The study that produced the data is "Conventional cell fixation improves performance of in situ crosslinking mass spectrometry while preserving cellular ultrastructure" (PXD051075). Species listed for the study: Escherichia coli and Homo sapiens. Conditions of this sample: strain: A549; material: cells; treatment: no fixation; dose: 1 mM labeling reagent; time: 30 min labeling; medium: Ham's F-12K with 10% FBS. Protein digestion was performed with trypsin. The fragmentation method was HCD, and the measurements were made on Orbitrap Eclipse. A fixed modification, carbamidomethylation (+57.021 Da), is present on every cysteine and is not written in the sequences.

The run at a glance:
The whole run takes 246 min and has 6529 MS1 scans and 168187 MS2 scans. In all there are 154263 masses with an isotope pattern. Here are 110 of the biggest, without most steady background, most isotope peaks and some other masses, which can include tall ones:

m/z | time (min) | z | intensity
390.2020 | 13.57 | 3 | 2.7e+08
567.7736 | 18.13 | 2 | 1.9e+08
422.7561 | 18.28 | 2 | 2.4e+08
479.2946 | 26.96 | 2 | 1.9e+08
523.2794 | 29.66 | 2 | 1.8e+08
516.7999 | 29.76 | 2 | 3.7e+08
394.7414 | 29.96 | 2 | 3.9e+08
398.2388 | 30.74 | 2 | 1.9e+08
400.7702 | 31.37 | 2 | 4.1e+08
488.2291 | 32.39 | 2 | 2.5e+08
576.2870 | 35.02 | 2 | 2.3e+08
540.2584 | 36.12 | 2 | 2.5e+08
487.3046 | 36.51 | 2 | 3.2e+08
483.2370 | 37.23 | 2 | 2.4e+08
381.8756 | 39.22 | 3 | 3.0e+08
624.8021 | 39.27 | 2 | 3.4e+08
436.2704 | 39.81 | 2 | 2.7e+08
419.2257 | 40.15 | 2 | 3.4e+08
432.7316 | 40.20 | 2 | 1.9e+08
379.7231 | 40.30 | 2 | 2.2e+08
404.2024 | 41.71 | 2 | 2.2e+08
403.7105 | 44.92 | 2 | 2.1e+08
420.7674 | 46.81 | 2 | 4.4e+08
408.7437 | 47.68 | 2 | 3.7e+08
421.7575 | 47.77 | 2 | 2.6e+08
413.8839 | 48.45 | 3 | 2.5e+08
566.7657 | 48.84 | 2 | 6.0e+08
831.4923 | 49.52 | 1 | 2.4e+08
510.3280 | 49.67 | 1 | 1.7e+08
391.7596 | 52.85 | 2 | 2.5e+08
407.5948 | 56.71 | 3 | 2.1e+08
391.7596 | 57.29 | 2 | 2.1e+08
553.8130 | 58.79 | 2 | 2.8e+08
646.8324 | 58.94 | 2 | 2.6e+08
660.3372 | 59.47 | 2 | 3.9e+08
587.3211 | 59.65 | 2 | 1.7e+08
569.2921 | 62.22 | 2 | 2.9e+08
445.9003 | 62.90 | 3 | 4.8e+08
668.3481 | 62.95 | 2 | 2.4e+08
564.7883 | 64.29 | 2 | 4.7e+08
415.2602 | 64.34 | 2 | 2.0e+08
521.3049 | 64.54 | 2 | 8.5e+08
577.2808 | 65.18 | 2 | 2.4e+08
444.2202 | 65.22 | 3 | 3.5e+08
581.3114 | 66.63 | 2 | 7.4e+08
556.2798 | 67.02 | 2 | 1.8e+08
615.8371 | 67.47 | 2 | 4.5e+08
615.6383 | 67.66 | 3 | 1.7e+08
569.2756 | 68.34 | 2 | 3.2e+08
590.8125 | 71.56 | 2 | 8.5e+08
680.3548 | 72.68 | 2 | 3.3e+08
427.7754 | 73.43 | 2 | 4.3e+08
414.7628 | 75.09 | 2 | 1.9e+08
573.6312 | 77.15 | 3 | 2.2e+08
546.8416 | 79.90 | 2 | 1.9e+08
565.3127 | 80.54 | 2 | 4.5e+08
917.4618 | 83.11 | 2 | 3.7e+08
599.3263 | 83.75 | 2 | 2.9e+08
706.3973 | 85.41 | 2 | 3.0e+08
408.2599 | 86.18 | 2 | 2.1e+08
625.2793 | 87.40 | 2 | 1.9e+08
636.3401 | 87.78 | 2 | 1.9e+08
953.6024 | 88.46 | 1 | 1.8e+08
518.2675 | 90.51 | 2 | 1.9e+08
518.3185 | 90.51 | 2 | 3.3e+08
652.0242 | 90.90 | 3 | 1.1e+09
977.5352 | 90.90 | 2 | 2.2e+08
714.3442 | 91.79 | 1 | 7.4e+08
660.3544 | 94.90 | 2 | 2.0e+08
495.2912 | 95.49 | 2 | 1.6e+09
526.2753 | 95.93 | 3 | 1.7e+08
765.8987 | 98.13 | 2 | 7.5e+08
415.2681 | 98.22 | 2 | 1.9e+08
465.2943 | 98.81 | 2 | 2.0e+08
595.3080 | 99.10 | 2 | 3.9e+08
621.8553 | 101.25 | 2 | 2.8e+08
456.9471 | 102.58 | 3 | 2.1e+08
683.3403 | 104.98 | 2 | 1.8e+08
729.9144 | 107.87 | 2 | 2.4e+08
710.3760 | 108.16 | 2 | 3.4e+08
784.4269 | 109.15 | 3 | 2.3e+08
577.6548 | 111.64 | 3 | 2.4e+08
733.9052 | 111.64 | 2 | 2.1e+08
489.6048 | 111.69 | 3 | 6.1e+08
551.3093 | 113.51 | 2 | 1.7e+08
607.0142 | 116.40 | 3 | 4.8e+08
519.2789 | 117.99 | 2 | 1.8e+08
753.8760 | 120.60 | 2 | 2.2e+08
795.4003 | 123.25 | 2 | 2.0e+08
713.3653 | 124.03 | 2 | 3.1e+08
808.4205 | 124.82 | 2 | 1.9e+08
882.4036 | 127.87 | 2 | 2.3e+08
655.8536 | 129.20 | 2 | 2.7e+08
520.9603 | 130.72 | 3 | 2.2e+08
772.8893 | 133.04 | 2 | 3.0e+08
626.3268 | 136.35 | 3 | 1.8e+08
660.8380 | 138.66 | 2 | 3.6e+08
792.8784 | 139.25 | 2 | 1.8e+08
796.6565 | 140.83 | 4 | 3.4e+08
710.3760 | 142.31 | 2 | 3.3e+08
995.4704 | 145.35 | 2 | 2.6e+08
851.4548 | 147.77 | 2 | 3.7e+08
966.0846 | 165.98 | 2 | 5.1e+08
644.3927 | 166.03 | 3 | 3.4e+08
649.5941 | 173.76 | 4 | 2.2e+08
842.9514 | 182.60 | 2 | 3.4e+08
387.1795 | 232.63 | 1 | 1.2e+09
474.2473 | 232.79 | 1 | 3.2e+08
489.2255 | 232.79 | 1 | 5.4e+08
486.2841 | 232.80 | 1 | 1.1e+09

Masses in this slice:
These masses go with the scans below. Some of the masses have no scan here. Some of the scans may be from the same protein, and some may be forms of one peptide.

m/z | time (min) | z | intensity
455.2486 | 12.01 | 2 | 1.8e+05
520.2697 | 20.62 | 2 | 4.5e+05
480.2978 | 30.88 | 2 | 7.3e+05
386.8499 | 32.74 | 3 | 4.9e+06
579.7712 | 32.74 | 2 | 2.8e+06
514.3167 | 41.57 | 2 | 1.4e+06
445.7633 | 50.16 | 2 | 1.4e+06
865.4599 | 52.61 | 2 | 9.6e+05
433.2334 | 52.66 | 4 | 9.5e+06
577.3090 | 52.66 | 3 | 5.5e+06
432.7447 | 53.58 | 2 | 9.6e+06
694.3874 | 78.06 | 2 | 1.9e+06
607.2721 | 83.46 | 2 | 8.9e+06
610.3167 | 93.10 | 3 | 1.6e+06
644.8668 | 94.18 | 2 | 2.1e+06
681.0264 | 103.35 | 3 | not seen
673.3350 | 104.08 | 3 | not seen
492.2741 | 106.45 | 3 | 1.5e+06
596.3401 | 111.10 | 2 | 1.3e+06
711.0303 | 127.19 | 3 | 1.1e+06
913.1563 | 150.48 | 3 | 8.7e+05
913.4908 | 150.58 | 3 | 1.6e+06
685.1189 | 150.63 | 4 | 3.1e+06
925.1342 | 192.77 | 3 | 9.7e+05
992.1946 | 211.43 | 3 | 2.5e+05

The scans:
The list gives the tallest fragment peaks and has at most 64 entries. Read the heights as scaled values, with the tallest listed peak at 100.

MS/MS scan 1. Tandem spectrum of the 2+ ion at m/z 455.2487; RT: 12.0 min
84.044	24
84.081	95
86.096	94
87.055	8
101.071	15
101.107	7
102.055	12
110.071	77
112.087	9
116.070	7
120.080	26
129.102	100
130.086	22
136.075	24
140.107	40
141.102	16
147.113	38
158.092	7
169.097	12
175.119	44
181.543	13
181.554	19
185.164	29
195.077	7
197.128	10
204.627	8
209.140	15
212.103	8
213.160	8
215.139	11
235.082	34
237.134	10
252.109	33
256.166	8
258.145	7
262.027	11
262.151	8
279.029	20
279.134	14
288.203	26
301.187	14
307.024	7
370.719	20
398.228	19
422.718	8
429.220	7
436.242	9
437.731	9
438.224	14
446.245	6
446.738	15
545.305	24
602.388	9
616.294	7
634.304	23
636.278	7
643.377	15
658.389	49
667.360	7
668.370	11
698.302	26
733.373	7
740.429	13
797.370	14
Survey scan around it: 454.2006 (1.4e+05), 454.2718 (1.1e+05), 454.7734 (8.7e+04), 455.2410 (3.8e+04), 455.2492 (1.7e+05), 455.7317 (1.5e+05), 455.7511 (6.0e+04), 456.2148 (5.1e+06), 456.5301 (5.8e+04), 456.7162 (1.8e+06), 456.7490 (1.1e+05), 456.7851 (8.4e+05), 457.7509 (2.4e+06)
Sequence: NHLQEIR (confident, 98%)
Peak annotations:
immonium E-H2O 84.044
immonium L/I 86.096
a1 87.055
immonium Q 101.071
immonium E 102.055
immonium H 110.071
immonium R-NH3 112.087
y1-NH3 158.092
y1 175.119
b2-NH3 235.082
b2 252.109
y2 288.203
y6^2+ 398.228
precursor-H2O^2+ 446.245
precursor-NH3^2+ 446.738
y4 545.305
y5 658.389

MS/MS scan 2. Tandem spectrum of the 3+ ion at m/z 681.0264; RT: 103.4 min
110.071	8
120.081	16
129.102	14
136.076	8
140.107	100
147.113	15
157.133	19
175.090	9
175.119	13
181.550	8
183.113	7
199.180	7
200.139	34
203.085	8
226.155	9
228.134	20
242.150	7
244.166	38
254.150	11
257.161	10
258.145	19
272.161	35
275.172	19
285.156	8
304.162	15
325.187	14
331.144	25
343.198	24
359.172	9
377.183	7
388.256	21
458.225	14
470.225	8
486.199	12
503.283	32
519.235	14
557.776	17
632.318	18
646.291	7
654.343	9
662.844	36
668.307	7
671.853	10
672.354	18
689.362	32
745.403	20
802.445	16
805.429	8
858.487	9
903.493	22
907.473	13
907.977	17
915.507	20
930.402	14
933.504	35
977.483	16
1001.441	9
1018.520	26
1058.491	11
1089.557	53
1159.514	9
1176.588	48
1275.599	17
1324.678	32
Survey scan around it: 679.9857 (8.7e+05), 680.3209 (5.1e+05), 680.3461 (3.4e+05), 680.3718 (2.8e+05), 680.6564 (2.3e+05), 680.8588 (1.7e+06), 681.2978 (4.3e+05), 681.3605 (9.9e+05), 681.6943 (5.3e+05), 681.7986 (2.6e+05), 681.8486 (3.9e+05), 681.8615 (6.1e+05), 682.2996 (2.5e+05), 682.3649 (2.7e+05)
Sequence: no reliable match

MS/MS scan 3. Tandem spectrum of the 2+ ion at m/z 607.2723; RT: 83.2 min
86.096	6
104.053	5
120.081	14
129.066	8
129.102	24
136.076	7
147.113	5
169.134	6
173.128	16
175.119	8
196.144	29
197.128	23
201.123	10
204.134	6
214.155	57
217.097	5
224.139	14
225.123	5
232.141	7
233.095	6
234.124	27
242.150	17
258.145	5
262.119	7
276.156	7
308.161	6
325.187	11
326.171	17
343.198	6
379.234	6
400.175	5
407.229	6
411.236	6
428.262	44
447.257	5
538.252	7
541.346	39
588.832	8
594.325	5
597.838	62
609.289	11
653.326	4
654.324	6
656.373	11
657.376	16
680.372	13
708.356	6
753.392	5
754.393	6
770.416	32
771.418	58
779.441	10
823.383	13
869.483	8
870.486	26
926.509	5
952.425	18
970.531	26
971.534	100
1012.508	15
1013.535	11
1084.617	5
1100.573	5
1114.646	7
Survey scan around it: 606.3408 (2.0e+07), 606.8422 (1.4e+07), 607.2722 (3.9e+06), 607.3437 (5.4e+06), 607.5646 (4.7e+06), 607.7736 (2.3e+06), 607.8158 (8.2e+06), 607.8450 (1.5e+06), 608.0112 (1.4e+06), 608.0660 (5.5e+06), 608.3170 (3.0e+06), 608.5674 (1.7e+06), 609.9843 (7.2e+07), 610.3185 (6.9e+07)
Sequence: NFEDVAFDEK (probable, 90%)
Peak annotations:
immonium F 120.081
y1-H2O 129.102
y1 147.113
a2 234.124
y2-H2O 258.145
b2 262.119
y2 276.156
y4 538.252
y5 609.289
y6 708.356
y7 823.383
y8 952.425

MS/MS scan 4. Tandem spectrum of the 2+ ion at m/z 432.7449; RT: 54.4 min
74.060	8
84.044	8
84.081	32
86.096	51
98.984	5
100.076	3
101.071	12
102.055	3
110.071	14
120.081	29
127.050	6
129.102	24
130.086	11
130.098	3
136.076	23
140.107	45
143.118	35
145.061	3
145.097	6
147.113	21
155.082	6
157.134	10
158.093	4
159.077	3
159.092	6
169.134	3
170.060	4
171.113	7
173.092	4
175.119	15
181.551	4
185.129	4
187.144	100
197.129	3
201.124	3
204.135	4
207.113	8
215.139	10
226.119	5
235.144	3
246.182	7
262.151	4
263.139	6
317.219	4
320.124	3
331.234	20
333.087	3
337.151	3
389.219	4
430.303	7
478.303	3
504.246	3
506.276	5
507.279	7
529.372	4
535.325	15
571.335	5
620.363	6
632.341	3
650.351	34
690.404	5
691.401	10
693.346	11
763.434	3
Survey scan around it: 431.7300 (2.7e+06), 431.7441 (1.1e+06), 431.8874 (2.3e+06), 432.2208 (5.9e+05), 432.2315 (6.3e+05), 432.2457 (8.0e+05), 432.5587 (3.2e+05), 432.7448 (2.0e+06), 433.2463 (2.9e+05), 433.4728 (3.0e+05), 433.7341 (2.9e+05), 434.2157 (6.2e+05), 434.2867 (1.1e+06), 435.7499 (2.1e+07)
Sequence: TLDGFK(+56.03)K (probable, 90%)
Peak annotations:
a1 74.060
immonium K-NH3 84.081
immonium L/I 86.096
immonium F 120.081
y1-H2O 129.102
y1-NH3 130.086
y1 147.113
a2 187.144
b2-H2O 197.129
b2 215.139
int. DGF 320.124
y2 331.234
int. GFK(+56.03) 389.219
y3 478.303
int. DGFK(+56.03) 504.246
y4 535.325
y5-H2O 632.341
y5 650.351
y6 763.434

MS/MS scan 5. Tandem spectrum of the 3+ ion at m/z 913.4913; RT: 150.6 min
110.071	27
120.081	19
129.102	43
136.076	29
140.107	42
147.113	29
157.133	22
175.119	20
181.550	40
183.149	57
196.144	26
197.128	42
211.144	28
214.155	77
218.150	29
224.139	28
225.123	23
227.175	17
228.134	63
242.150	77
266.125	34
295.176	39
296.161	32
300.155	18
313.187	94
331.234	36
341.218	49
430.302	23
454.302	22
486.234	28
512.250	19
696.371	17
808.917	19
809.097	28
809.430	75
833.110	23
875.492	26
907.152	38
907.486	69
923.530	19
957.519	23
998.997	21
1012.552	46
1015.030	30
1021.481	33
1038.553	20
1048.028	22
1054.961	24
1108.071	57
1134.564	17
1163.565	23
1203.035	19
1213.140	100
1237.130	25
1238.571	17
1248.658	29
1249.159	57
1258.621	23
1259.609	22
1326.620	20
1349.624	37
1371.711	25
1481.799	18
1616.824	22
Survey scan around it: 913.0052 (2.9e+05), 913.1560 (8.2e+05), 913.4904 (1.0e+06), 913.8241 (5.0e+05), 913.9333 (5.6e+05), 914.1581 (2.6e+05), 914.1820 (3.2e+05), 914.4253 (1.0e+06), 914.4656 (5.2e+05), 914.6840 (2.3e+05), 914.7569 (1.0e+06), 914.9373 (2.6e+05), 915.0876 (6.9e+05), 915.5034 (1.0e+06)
Sequence: QLAPIWDK(+56.03)LGETYKDHENIVIAK as its M+1 isotope (probable, 90%)
Peak annotations:
immonium H 110.071
y1-H2O 129.102
immonium Y 136.076
y1 147.113
int. PI-CO 183.149
int. PI 211.144
a2 214.155
y2 218.150
b2-H2O 224.139
b2-NH3 225.123
int. NI 228.134
b2 242.150
b3-H2O 295.176
b3-NH3 296.161
int. DK(+56.03) 300.155
b3 313.187
y3 331.234
y4 430.302
int. WDK(+56.03) 486.234
int. PIWD 512.250
int. PIWDK(+56.03) 696.371
y14^2+ 808.917
y20^3+ 809.097
y20^3+ 13C 809.430
precursor-H2O^3+ 907.152
precursor-NH3^3+ 907.486
y8 923.530
y16^2+ 957.519
y17^2+ 1015.030
y9 1038.553
y18^2+ 1108.071
y20^2+ 1213.140
y21^2+ 1248.658
y21^2+ 13C 1249.159
y14 1616.824

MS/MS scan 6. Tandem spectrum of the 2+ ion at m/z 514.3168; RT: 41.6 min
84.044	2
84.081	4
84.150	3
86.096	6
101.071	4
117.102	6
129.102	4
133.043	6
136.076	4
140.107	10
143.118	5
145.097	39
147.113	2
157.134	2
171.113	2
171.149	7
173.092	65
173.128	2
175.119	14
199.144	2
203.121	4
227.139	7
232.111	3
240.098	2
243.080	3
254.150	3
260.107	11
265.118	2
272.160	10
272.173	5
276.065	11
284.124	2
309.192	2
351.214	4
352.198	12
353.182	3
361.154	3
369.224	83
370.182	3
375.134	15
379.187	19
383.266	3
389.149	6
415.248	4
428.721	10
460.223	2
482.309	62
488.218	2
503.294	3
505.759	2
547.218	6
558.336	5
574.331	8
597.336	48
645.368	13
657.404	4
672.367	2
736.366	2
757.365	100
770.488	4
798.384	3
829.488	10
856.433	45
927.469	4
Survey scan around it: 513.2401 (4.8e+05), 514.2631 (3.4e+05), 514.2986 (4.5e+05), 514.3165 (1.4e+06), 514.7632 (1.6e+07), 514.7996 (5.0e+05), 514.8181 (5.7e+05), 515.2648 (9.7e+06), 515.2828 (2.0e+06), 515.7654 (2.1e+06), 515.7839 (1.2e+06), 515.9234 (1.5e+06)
Sequence: VVK(+56.03)AASGALR (possible, 40%)
Peak annotations:
immonium L/I 86.096
a2 171.149
y1 175.119
b2 199.144
b3 383.266
y8^2+ 415.248
y5 503.294
y6 574.331
y7 645.368
y8 829.488

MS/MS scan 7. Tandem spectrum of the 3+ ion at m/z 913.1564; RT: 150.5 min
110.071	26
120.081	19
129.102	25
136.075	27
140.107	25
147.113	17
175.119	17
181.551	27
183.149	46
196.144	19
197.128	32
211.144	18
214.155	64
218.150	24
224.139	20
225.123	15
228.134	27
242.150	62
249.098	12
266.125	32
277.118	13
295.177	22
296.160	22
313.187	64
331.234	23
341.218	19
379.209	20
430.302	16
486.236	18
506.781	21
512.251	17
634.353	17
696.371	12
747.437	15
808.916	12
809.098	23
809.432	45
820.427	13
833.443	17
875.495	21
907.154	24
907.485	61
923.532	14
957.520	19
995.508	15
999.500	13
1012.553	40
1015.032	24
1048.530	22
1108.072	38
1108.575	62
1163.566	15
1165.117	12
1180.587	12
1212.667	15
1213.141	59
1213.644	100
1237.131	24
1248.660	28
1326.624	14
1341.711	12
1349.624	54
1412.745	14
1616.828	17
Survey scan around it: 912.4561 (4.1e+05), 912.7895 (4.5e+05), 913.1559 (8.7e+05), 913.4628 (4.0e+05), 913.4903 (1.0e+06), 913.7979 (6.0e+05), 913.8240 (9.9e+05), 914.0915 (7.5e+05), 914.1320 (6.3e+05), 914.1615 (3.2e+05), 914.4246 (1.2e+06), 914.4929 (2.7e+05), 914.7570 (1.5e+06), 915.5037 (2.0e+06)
Sequence: QLAPIWDK(+56.03)LGETYKDHENIVIAK (probable, 90%)
Peak annotations:
immonium H 110.071
y1-H2O 129.102
immonium Y 136.075
y1 147.113
int. PI-CO 183.149
int. PI 211.144
a2 214.155
y2 218.150
b2-H2O 224.139
b2-NH3 225.123
int. NI 228.134
b2 242.150
b3-H2O 295.177
b3-NH3 296.160
b3 313.187
y3 331.234
y4 430.302
int. WDK(+56.03) 486.236
int. PIWD 512.251
int. PIWDK(+56.03) 696.371
y14^2+ 808.916
y20^3+ 809.098
y20^3+ 13C 809.432
precursor-H2O^3+ 907.154
precursor-NH3^3+ 907.485
y8 923.532
y16^2+ 957.520
y17^2+ 1015.032
y18^2+ 1108.072
y18^2+ 13C 1108.575
y20^2+ 1213.141
y20^2+ 13C 1213.644
y21^2+ 1248.660
y12-H2O 1412.745
y14 1616.828

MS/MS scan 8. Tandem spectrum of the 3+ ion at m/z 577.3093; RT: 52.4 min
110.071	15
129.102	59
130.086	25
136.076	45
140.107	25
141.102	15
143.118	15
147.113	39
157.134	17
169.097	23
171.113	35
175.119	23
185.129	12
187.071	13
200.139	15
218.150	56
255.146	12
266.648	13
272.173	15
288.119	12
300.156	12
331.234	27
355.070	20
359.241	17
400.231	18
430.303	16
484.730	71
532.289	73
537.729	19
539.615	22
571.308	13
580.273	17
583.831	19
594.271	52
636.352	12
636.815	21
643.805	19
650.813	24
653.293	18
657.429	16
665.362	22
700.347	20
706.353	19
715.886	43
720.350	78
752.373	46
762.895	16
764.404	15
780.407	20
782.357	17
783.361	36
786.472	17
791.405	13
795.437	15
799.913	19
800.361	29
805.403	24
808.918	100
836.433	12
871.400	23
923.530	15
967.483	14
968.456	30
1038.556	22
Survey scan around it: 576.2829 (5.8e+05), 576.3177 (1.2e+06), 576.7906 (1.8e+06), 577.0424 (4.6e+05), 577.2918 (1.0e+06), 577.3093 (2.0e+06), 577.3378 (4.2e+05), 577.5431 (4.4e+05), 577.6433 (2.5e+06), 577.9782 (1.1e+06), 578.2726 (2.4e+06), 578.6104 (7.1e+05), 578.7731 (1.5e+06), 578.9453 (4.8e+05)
Compared with scan 7, this peptide measures about 1007.54 Da lighter. Recurring here: scan 7's y1, y2, y3, y4, y8 and y14^2+.
Sequence: LGETYKDHENIVIAK (confident, 99%)
Peak annotations:
immonium H 110.071
y1-H2O 129.102
y1-NH3 130.086
immonium Y 136.076
a2 143.118
y1 147.113
int. IA-CO 157.134
b2 171.113
int. IA 185.129
int. GE 187.071
y2-H2O 200.139
y2 218.150
int. GET 288.119
b3 300.156
y3 331.234
y4 430.303
y14^3+ 539.615
precursor-H2O^3+ 571.308
y10^2+ 583.831
b10^2+ 594.271
b11^2+ 650.813
y6 657.429
y11^2+ 665.362
b12^2+ 700.347
y12^2+ 715.886
y13^2+ 780.407
y7 786.472
y14-H2O^2+ 799.913
y14^2+ 808.918
y8 923.530
y9 1038.556

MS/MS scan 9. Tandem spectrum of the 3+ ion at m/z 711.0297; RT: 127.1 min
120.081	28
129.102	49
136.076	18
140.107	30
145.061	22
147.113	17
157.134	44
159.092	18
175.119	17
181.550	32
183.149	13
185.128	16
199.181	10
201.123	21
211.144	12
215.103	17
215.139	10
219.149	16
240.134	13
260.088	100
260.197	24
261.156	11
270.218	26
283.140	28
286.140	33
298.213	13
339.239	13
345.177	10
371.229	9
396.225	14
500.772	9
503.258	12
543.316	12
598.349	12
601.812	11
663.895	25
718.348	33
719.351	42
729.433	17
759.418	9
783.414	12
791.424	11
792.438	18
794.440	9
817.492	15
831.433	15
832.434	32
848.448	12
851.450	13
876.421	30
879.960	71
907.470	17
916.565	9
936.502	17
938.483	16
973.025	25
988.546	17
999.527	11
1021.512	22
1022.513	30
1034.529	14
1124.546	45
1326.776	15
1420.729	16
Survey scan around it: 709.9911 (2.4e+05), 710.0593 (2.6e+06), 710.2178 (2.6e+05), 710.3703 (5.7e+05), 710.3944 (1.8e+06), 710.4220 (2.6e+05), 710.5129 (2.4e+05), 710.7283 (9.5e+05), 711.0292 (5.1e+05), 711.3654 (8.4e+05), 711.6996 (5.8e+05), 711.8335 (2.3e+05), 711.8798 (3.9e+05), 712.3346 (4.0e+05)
Sequence: SGDLGDMEPLKGTTPLMQKI (probable, 90%)
Peak annotations:
b2 145.061
b3 260.088
y2 260.197
int. GDL 286.140
int. PLK 339.239
y3-NH3 371.229
y12^2+ 663.895
y6 729.433
y15^2+ 851.450
y16^2+ 879.960
y17^2+ 936.502
y9 988.546
y12 1326.776

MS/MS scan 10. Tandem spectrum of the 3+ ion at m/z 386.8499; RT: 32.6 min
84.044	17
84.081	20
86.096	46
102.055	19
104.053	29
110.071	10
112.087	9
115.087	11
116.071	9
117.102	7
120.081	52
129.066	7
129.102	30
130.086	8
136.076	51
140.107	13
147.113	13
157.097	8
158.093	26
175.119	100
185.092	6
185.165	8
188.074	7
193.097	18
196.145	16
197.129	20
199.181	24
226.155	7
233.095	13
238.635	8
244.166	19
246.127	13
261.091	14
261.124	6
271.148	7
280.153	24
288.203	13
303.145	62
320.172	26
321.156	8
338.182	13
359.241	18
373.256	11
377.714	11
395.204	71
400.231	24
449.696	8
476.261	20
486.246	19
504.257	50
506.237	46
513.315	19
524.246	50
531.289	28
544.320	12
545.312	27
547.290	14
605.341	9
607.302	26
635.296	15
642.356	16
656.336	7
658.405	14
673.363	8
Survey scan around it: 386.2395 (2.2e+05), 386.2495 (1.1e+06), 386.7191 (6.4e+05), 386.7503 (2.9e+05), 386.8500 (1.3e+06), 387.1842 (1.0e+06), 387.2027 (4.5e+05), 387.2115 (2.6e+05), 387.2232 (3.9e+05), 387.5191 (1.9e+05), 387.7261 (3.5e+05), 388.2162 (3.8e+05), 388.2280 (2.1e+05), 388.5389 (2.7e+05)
Sequence: YRPSMEGYR (confident, 99%)
Peak annotations:
immonium E-H2O 84.044
immonium E 102.055
immonium M 104.053
immonium R-NH3 112.087
immonium Y 136.076
int. PS-CO 157.097
y1-NH3 158.093
y1 175.119
int. PS 185.092
int. ME-CO 233.095
int. ME 261.091
b2-NH3 303.145
b2 320.172
y2-NH3 321.156
y2 338.182
y3 395.204
a4 476.261
b4-H2O 486.246
b4 504.257
y4-H2O 506.237
y4 524.246
a5 607.302
b5 635.296

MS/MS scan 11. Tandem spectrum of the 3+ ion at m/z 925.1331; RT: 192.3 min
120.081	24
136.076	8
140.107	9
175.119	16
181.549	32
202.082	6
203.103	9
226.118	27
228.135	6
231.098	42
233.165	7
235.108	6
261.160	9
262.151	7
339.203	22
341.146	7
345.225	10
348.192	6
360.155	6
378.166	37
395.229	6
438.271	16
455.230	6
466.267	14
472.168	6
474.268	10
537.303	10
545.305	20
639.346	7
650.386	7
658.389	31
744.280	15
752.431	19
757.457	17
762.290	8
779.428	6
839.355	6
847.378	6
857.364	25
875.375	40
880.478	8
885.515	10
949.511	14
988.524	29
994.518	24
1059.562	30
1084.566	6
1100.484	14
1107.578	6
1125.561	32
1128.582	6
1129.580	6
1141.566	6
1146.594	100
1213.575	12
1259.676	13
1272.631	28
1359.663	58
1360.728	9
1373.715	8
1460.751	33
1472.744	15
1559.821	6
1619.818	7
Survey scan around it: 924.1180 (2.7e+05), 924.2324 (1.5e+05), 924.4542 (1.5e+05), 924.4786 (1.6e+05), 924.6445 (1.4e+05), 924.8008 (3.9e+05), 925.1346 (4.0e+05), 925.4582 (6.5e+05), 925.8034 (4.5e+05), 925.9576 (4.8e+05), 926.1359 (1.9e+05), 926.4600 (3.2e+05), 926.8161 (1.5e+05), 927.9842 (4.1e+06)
Sequence: unknown

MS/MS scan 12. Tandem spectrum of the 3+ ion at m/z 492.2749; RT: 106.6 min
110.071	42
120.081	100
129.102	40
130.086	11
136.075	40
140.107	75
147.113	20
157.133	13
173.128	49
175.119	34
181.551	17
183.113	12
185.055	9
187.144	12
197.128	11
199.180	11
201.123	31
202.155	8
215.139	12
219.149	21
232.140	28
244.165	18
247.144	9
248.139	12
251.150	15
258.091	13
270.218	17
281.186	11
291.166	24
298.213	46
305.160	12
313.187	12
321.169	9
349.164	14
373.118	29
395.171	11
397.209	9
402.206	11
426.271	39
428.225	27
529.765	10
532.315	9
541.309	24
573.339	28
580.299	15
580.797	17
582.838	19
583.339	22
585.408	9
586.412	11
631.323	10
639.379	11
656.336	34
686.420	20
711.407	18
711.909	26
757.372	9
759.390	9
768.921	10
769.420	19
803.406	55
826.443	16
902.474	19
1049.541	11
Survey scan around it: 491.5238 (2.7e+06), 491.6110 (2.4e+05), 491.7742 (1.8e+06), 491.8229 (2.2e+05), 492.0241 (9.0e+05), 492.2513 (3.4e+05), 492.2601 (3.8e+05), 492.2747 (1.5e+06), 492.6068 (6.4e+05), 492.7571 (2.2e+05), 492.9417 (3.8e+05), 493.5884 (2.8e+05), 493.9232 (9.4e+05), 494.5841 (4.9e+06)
Sequence: LK(+56.03)QFVFDLHSGK (probable, 90%)
Peak annotations:
immonium H 110.071
immonium F 120.081
y1-H2O 129.102
y1-NH3 130.086
y1 147.113
int. FV-CO 219.149
int. FV 247.144
int. LH 251.150
a2 270.218
b2-NH3 281.186
y3 291.166
b2 298.213
int. K(+56.03)Q 313.187
y7^2+ 402.206
b3 426.271
y4 428.225
y5 541.309
b4 573.339
y10-H2O^2+ 580.299
y10-H2O^2+ 13C 580.797
y6 656.336
y7 803.406
y8 902.474
y9 1049.541

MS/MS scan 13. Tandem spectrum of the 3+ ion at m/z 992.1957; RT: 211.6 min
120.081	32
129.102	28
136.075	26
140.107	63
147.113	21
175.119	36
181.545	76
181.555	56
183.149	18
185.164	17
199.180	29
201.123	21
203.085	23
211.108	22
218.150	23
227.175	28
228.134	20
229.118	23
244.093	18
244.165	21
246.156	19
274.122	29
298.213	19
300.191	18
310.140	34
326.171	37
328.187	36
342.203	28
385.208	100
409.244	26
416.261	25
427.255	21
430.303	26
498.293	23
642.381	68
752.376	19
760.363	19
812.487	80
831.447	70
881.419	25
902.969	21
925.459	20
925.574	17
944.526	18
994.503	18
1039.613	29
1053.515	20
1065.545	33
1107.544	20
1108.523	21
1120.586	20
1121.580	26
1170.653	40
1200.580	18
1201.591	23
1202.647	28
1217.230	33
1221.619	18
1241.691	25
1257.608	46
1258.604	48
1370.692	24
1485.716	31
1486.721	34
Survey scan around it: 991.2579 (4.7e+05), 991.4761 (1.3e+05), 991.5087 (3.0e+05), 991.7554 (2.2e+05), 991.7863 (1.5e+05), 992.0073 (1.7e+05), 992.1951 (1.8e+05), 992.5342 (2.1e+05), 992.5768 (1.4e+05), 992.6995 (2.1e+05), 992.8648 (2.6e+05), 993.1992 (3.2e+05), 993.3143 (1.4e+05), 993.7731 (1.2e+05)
Sequence: LLDPPDPLGKDWCLLAMNLGLPDLVAK (probable, 90%)
Peak annotations:
y1-H2O 129.102
y1 147.113
a2 199.180
y2-NH3 201.123
y2 218.150
b2 227.175
int. LLA 298.213
y3-NH3 300.191
int. DPP 310.140
int. LDP 326.171
int. DLV 328.187
b3 342.203
y4 430.303
y6 642.381
y8 812.487
b16^2+ 902.969
y9 925.574
y10 1039.613
y11 1170.653
y12 1241.691

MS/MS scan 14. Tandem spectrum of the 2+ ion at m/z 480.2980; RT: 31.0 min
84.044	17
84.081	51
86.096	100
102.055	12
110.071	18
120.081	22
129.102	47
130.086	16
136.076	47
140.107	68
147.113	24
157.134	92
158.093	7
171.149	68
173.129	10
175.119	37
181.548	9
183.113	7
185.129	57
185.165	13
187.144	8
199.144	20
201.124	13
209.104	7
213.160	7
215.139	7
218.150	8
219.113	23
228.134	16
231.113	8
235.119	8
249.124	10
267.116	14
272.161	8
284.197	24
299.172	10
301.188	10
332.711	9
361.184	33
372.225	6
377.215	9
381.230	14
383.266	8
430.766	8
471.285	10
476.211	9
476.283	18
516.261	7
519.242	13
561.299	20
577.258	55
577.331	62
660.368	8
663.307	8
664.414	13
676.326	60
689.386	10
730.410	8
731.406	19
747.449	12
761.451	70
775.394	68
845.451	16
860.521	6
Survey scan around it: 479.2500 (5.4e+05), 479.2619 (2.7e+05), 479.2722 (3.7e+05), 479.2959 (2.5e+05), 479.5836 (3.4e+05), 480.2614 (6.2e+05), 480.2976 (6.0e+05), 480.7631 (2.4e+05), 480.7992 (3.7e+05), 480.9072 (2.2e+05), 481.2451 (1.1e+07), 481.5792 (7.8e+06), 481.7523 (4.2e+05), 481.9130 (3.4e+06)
Sequence: VVK(+56.03)TVTTR (probable, 90%)
Peak annotations:
y1-NH3 158.093
a2 171.149
y1 175.119
b2 199.144
y6-H2O^2+ 372.225
y3 377.215
y6^2+ 381.230
b3 383.266
y7^2+ 430.766
y4 476.283
y5 577.331
y6 761.451
y7 860.521

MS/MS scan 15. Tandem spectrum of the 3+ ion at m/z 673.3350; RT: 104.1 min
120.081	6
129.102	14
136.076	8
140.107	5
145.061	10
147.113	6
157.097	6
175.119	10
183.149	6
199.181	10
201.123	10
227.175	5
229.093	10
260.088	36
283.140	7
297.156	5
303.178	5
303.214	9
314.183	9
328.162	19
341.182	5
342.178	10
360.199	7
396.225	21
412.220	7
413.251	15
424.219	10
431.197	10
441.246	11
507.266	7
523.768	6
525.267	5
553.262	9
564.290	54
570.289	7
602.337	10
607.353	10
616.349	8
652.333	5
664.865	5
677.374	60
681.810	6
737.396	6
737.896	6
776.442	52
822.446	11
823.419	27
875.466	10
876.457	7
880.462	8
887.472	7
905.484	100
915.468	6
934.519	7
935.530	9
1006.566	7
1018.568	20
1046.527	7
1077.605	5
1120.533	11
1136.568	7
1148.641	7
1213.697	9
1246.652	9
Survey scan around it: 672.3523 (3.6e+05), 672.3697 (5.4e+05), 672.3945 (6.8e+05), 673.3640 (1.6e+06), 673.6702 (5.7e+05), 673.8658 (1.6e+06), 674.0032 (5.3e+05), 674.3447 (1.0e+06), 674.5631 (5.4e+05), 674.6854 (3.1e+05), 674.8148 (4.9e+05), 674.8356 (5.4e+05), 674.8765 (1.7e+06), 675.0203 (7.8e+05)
Against scan 9, this peptide measures about 113.08 Da lighter. The peaks in common include scan 9's b2 and b3. Shifted by that mass, divided by the ion's charge: scan 9's y2 to 147.113 (y1 here), y6 to 616.349 (y5 here), y9 to 875.466 (y8 here), y12 to 1213.697 (y11 here), y12^2+ to 607.353 (y11^2+ here).
Sequence: SGDLGDMEPLKGTTPLMQK (probable, 90%)
Peak annotations:
y1-H2O 129.102
b2 145.061
y1 147.113
b3 260.088
y11^2+ 607.353
y5 616.349
y13^2+ 737.396
y13^2+ 13C 737.896
y15^2+ 823.419
y8 875.466
y11 1213.697
Probable second peptide in the scan: VGGNIEVLGFNAR, 2+, precursor 673.37. Ions: b2 157.097, y1 175.119, b4 328.162, y3 360.199, b5 441.246, y4 507.266, y5 564.290, b6 570.289, y6 677.374, y7 776.442, y8 905.484, y9 1018.568, y12 1246.652

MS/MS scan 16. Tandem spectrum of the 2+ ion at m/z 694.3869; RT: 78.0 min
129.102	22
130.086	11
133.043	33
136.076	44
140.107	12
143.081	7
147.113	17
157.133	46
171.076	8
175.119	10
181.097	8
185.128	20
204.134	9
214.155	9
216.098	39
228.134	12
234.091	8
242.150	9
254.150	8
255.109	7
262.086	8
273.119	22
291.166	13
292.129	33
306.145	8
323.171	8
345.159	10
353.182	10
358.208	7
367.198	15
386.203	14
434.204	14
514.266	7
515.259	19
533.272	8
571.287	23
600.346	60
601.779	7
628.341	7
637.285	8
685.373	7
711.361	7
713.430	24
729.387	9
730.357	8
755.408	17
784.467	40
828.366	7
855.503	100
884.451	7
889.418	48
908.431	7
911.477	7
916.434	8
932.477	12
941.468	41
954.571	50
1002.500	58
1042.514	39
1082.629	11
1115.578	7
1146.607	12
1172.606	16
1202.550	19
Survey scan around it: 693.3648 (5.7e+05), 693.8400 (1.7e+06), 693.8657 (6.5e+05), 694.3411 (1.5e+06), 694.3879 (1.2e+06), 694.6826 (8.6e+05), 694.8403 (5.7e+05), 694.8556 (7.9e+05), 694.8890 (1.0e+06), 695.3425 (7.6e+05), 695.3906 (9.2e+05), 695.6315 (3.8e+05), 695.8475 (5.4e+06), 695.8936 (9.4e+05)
Sequence: AAYQVAALPK(+56.03)GSR (probable, 90%)
Peak annotations:
immonium Y 136.076
b2 143.081
y1 175.119
int. VAA 242.150
b3 306.145
b4 434.204
b5-H2O 515.259
b5 533.272
y5 600.346
y6 713.430
y7 784.467
y8 855.503
y9 954.571
y10 1082.629

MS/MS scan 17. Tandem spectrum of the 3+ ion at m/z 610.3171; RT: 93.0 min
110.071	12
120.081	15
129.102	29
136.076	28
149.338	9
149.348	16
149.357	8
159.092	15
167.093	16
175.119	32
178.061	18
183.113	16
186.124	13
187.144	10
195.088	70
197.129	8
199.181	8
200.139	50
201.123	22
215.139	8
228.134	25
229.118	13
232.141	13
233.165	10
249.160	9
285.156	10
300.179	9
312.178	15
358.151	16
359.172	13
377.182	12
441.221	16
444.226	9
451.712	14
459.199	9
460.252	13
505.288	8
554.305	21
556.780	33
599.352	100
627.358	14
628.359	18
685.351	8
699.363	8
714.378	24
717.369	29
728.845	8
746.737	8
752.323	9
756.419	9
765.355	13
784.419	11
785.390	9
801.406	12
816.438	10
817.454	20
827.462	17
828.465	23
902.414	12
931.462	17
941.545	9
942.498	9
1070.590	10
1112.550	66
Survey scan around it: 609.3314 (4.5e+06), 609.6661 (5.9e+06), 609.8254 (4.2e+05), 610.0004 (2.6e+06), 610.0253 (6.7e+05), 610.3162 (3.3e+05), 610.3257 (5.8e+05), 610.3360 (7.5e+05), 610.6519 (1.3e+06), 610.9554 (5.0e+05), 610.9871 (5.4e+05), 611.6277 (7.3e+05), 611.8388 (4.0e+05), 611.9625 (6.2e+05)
Sequence: NLGFTAIPLHGQMSQSK (probable, 90%)
Peak annotations:
immonium H 110.071
immonium F 120.081
y1-H2O 129.102
a2 200.139
b2 228.134
b3 285.156
int. GFTA 377.182
y8^2+ 451.712
y10^2+ 556.780
y13^2+ 699.363
y7 765.355
y15^2+ 801.406
y8 902.414
y10 1112.550
Probable second peptide in the scan: GHYTIGKEIIDPVLDR, 3+, precursor 609.33. Ions: y1 175.119, b2 195.088, b3 358.151, b4 459.199, y5 599.352, y6 714.378, y7 827.462

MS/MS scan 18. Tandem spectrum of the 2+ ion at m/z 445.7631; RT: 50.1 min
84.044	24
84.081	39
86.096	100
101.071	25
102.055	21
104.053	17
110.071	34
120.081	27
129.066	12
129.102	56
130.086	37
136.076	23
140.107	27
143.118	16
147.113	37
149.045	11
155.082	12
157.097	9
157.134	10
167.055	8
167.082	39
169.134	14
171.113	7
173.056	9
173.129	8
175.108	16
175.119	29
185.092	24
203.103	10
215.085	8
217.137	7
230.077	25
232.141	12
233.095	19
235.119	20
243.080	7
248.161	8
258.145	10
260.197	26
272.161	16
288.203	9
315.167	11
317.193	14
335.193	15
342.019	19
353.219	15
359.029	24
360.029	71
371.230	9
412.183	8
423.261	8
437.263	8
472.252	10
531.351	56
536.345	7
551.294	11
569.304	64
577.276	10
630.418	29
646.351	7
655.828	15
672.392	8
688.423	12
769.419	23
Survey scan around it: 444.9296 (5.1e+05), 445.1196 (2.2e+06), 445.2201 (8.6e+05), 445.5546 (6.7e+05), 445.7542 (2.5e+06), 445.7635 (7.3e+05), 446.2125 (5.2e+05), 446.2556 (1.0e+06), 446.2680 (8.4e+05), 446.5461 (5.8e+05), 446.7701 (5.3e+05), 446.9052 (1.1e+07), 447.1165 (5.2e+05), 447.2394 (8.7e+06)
Sequence: TTLVESLK (possible, 60%); else TTDVLTIK (unlikely, 30%)
More than one peptide fits the precursor and some of the fragments.
Peak annotations for the leading candidate:
immonium E-H2O 84.044
immonium K-NH3 84.081
immonium L/I 86.096
immonium E 102.055
y1-H2O 129.102
y1-NH3 130.086
y1 147.113
a2 175.108
b2-H2O 185.092
b2 203.103
y2 260.197
y6 688.423

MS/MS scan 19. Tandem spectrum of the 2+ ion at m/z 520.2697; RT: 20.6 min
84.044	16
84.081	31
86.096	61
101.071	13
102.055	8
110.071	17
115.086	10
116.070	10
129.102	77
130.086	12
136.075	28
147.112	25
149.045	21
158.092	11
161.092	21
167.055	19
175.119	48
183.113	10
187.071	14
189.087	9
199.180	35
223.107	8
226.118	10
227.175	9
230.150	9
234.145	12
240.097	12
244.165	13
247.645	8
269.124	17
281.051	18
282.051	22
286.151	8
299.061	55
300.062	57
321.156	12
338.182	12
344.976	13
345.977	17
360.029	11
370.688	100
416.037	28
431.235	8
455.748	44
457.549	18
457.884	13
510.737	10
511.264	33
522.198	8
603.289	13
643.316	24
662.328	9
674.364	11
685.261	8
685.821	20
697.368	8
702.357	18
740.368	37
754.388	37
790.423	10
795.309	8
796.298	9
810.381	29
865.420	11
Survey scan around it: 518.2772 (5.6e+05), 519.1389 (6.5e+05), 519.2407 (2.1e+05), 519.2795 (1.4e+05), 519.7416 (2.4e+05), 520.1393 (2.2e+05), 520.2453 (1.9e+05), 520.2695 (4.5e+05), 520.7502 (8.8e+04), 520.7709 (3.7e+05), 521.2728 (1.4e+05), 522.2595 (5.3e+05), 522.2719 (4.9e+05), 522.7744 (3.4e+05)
Sequence: ERGPYVYR (confident, 99%)
Peak annotations:
immonium E-H2O 84.044
a1 102.055
immonium Y 136.075
y1-NH3 158.092
y1 175.119
b2-NH3 269.124
b2 286.151
y2-NH3 321.156
y2 338.182
y7^2+ 455.748
precursor-H2O^2+ 511.264
b5 603.289
a6 674.364
y5 697.368
b6 702.357
y6 754.388
b7 865.420

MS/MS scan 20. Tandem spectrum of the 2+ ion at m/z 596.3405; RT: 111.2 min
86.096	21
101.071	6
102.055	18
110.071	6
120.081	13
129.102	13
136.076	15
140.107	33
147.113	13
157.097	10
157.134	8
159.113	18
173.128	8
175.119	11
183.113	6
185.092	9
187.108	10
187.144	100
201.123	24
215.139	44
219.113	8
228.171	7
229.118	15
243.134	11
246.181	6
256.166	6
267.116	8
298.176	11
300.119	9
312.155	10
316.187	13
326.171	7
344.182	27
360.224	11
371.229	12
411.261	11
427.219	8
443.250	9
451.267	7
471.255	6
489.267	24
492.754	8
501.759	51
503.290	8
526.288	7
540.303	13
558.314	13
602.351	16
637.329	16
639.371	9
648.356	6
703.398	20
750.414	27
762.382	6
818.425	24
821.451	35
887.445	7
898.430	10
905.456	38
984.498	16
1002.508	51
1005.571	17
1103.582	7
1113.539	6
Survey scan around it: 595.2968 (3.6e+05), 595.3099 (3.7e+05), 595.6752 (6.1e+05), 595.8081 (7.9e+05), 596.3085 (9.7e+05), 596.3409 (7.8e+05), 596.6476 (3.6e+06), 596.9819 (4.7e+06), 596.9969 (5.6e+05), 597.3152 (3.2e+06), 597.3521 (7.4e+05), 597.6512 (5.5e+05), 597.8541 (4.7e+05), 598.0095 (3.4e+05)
Sequence: SVK(+56.03)ALADYIR (probable, 90%)
Peak annotations:
immonium L/I 86.096
immonium Y 136.076
a2 159.113
y1 175.119
b2 187.108
b3 371.229
y3 451.267
y8^2+ 503.290
y5 637.329
y6 750.414
y7 821.451
b8-NH3 887.445
y8 1005.571

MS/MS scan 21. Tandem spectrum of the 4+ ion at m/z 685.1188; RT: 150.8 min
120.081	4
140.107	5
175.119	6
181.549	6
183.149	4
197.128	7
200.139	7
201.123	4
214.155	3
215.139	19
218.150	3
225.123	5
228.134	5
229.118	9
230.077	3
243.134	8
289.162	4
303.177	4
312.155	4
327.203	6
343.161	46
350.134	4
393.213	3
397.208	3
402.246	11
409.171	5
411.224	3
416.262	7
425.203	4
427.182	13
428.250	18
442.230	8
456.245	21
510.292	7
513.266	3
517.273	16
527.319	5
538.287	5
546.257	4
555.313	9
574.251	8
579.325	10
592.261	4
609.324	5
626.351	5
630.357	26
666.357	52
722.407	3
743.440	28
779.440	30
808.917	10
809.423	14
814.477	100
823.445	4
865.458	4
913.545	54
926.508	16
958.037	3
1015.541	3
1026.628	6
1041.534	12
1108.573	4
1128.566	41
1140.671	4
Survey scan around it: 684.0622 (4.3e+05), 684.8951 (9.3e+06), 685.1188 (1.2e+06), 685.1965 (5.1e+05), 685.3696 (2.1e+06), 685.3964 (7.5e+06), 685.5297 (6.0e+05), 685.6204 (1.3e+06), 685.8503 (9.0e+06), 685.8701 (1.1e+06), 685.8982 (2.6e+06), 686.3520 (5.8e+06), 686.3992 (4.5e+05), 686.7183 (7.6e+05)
Sequence: QLAPIWDK(+56.03)LGETYKDHENIVIAK (unlikely, 35%)
Peak annotations:
y2-H2O 200.139
y2-NH3 201.123
a2 214.155
y2 218.150
b2-NH3 225.123
b4-NH3 393.213
y14^2+ 808.917
y14^2+ 13C 809.423
y15^2+ 865.458

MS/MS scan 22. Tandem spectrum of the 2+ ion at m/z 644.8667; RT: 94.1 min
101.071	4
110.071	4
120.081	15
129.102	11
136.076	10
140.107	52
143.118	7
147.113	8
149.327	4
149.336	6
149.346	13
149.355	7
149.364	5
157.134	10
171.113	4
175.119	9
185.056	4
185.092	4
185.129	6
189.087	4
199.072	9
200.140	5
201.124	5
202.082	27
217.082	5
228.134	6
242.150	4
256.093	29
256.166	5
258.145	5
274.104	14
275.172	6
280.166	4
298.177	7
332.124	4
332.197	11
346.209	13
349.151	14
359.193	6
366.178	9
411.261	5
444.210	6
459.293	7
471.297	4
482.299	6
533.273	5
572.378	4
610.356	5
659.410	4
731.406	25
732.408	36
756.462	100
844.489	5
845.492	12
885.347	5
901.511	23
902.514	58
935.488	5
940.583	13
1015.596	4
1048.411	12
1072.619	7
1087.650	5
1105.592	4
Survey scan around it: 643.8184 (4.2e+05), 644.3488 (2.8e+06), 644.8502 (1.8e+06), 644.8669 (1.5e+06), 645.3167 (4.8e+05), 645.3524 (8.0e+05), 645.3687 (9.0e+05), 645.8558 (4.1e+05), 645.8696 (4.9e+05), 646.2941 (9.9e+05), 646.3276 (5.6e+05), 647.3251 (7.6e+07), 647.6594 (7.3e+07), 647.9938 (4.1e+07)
Sequence: SNFK(+56.03)PSLLAQK (probable, 90%)
Peak annotations:
immonium Q 101.071
immonium F 120.081
y1-H2O 129.102
y1 147.113
b2-NH3 185.056
b2 202.082
y2-NH3 258.145
y2 275.172
int. PSL-H2O 280.166
int. PSL 298.177
b3-NH3 332.124
y3 346.209
b3 349.151
int. PSLL 411.261
y4 459.293
int. K(+56.03)PSL 482.299
b4 533.273
y5 572.378
int. PSLLAQ 610.356
y6 659.410
y7 756.462
y8 940.583
y9 1087.650

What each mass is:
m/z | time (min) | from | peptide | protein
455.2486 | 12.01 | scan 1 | NHLQEIR | DAPK1
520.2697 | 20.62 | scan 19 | ERGPYVYR | SCARB1 (or a close relative)
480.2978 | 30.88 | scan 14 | VVK(+56.03)TVTTR | CTNND1
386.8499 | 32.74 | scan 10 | YRPSMEGYR | CTNND1
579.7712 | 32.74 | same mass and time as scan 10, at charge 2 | YRPSMEGYR | CTNND1
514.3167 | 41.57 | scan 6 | VVK(+56.03)AASGALR (only a guess) | CTNND1, if the peptide is right
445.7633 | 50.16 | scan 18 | TTLVESLK (uncertain) | DAPK1, if the peptide is right
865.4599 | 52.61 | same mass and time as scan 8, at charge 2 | LGETYKDHENIVIAK | P4HB
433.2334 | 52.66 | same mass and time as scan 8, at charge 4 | LGETYKDHENIVIAK | P4HB
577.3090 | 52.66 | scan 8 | LGETYKDHENIVIAK | P4HB
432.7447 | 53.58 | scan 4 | TLDGFK(+56.03)K | P4HB
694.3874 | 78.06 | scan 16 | AAYQVAALPK(+56.03)GSR | RIDA
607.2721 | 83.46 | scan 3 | NFEDVAFDEK | P4HB
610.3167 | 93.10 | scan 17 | NLGFTAIPLHGQMSQSK | DDX47
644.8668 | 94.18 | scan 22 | SNFK(+56.03)PSLLAQK | AP2M1
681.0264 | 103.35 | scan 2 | unlabelled | -
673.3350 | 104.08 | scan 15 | SGDLGDMEPLKGTTPLMQK | a variant or close relative of CTNND1
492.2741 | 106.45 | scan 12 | LK(+56.03)QFVFDLHSGK | ERP44
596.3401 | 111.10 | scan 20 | SVK(+56.03)ALADYIR | ERP44
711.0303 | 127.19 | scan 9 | SGDLGDMEPLKGTTPLMQKI | a variant or close relative of CTNND1
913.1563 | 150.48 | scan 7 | QLAPIWDK(+56.03)LGETYKDHENIVIAK | P4HB
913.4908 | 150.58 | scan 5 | QLAPIWDK(+56.03)LGETYKDHENIVIAK as its M+1 isotope | P4HB
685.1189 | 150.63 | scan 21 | QLAPIWDK(+56.03)LGETYKDHENIVIAK (only a guess) | P4HB, if the peptide is right
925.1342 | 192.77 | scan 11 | unlabelled | -
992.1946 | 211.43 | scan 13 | LLDPPDPLGKDWCLLAMNLGLPDLVAK | DAPK1

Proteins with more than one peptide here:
- Scans 1 and 13: 2 peptides of Death-associated protein kinase 1 (DAPK1, P53355). These scans cover residues 946-952 and 1316-1342 of its 1430 residues. Scan 18 may belong here too.
- Scans 3, 4, 5, 7 and 8: 4 peptides of Protein disulfide-isomerase (P4HB, P07237). These scans cover residues 376-385, 402-424 and 462-468 of its 508 residues. Scan 21 may belong here too.
- Scans 9, 10, 14 and 15: 4 peptides of Catenin delta-1 (CTNND1, O60716) or of its close relatives. Scan 6 may belong here too.
- Scans 12 and 20: 2 peptides of Endoplasmic reticulum resident protein 44 (ERP44, Q9BS26). These scans cover residues 128-137 and 344-355 of its 406 residues.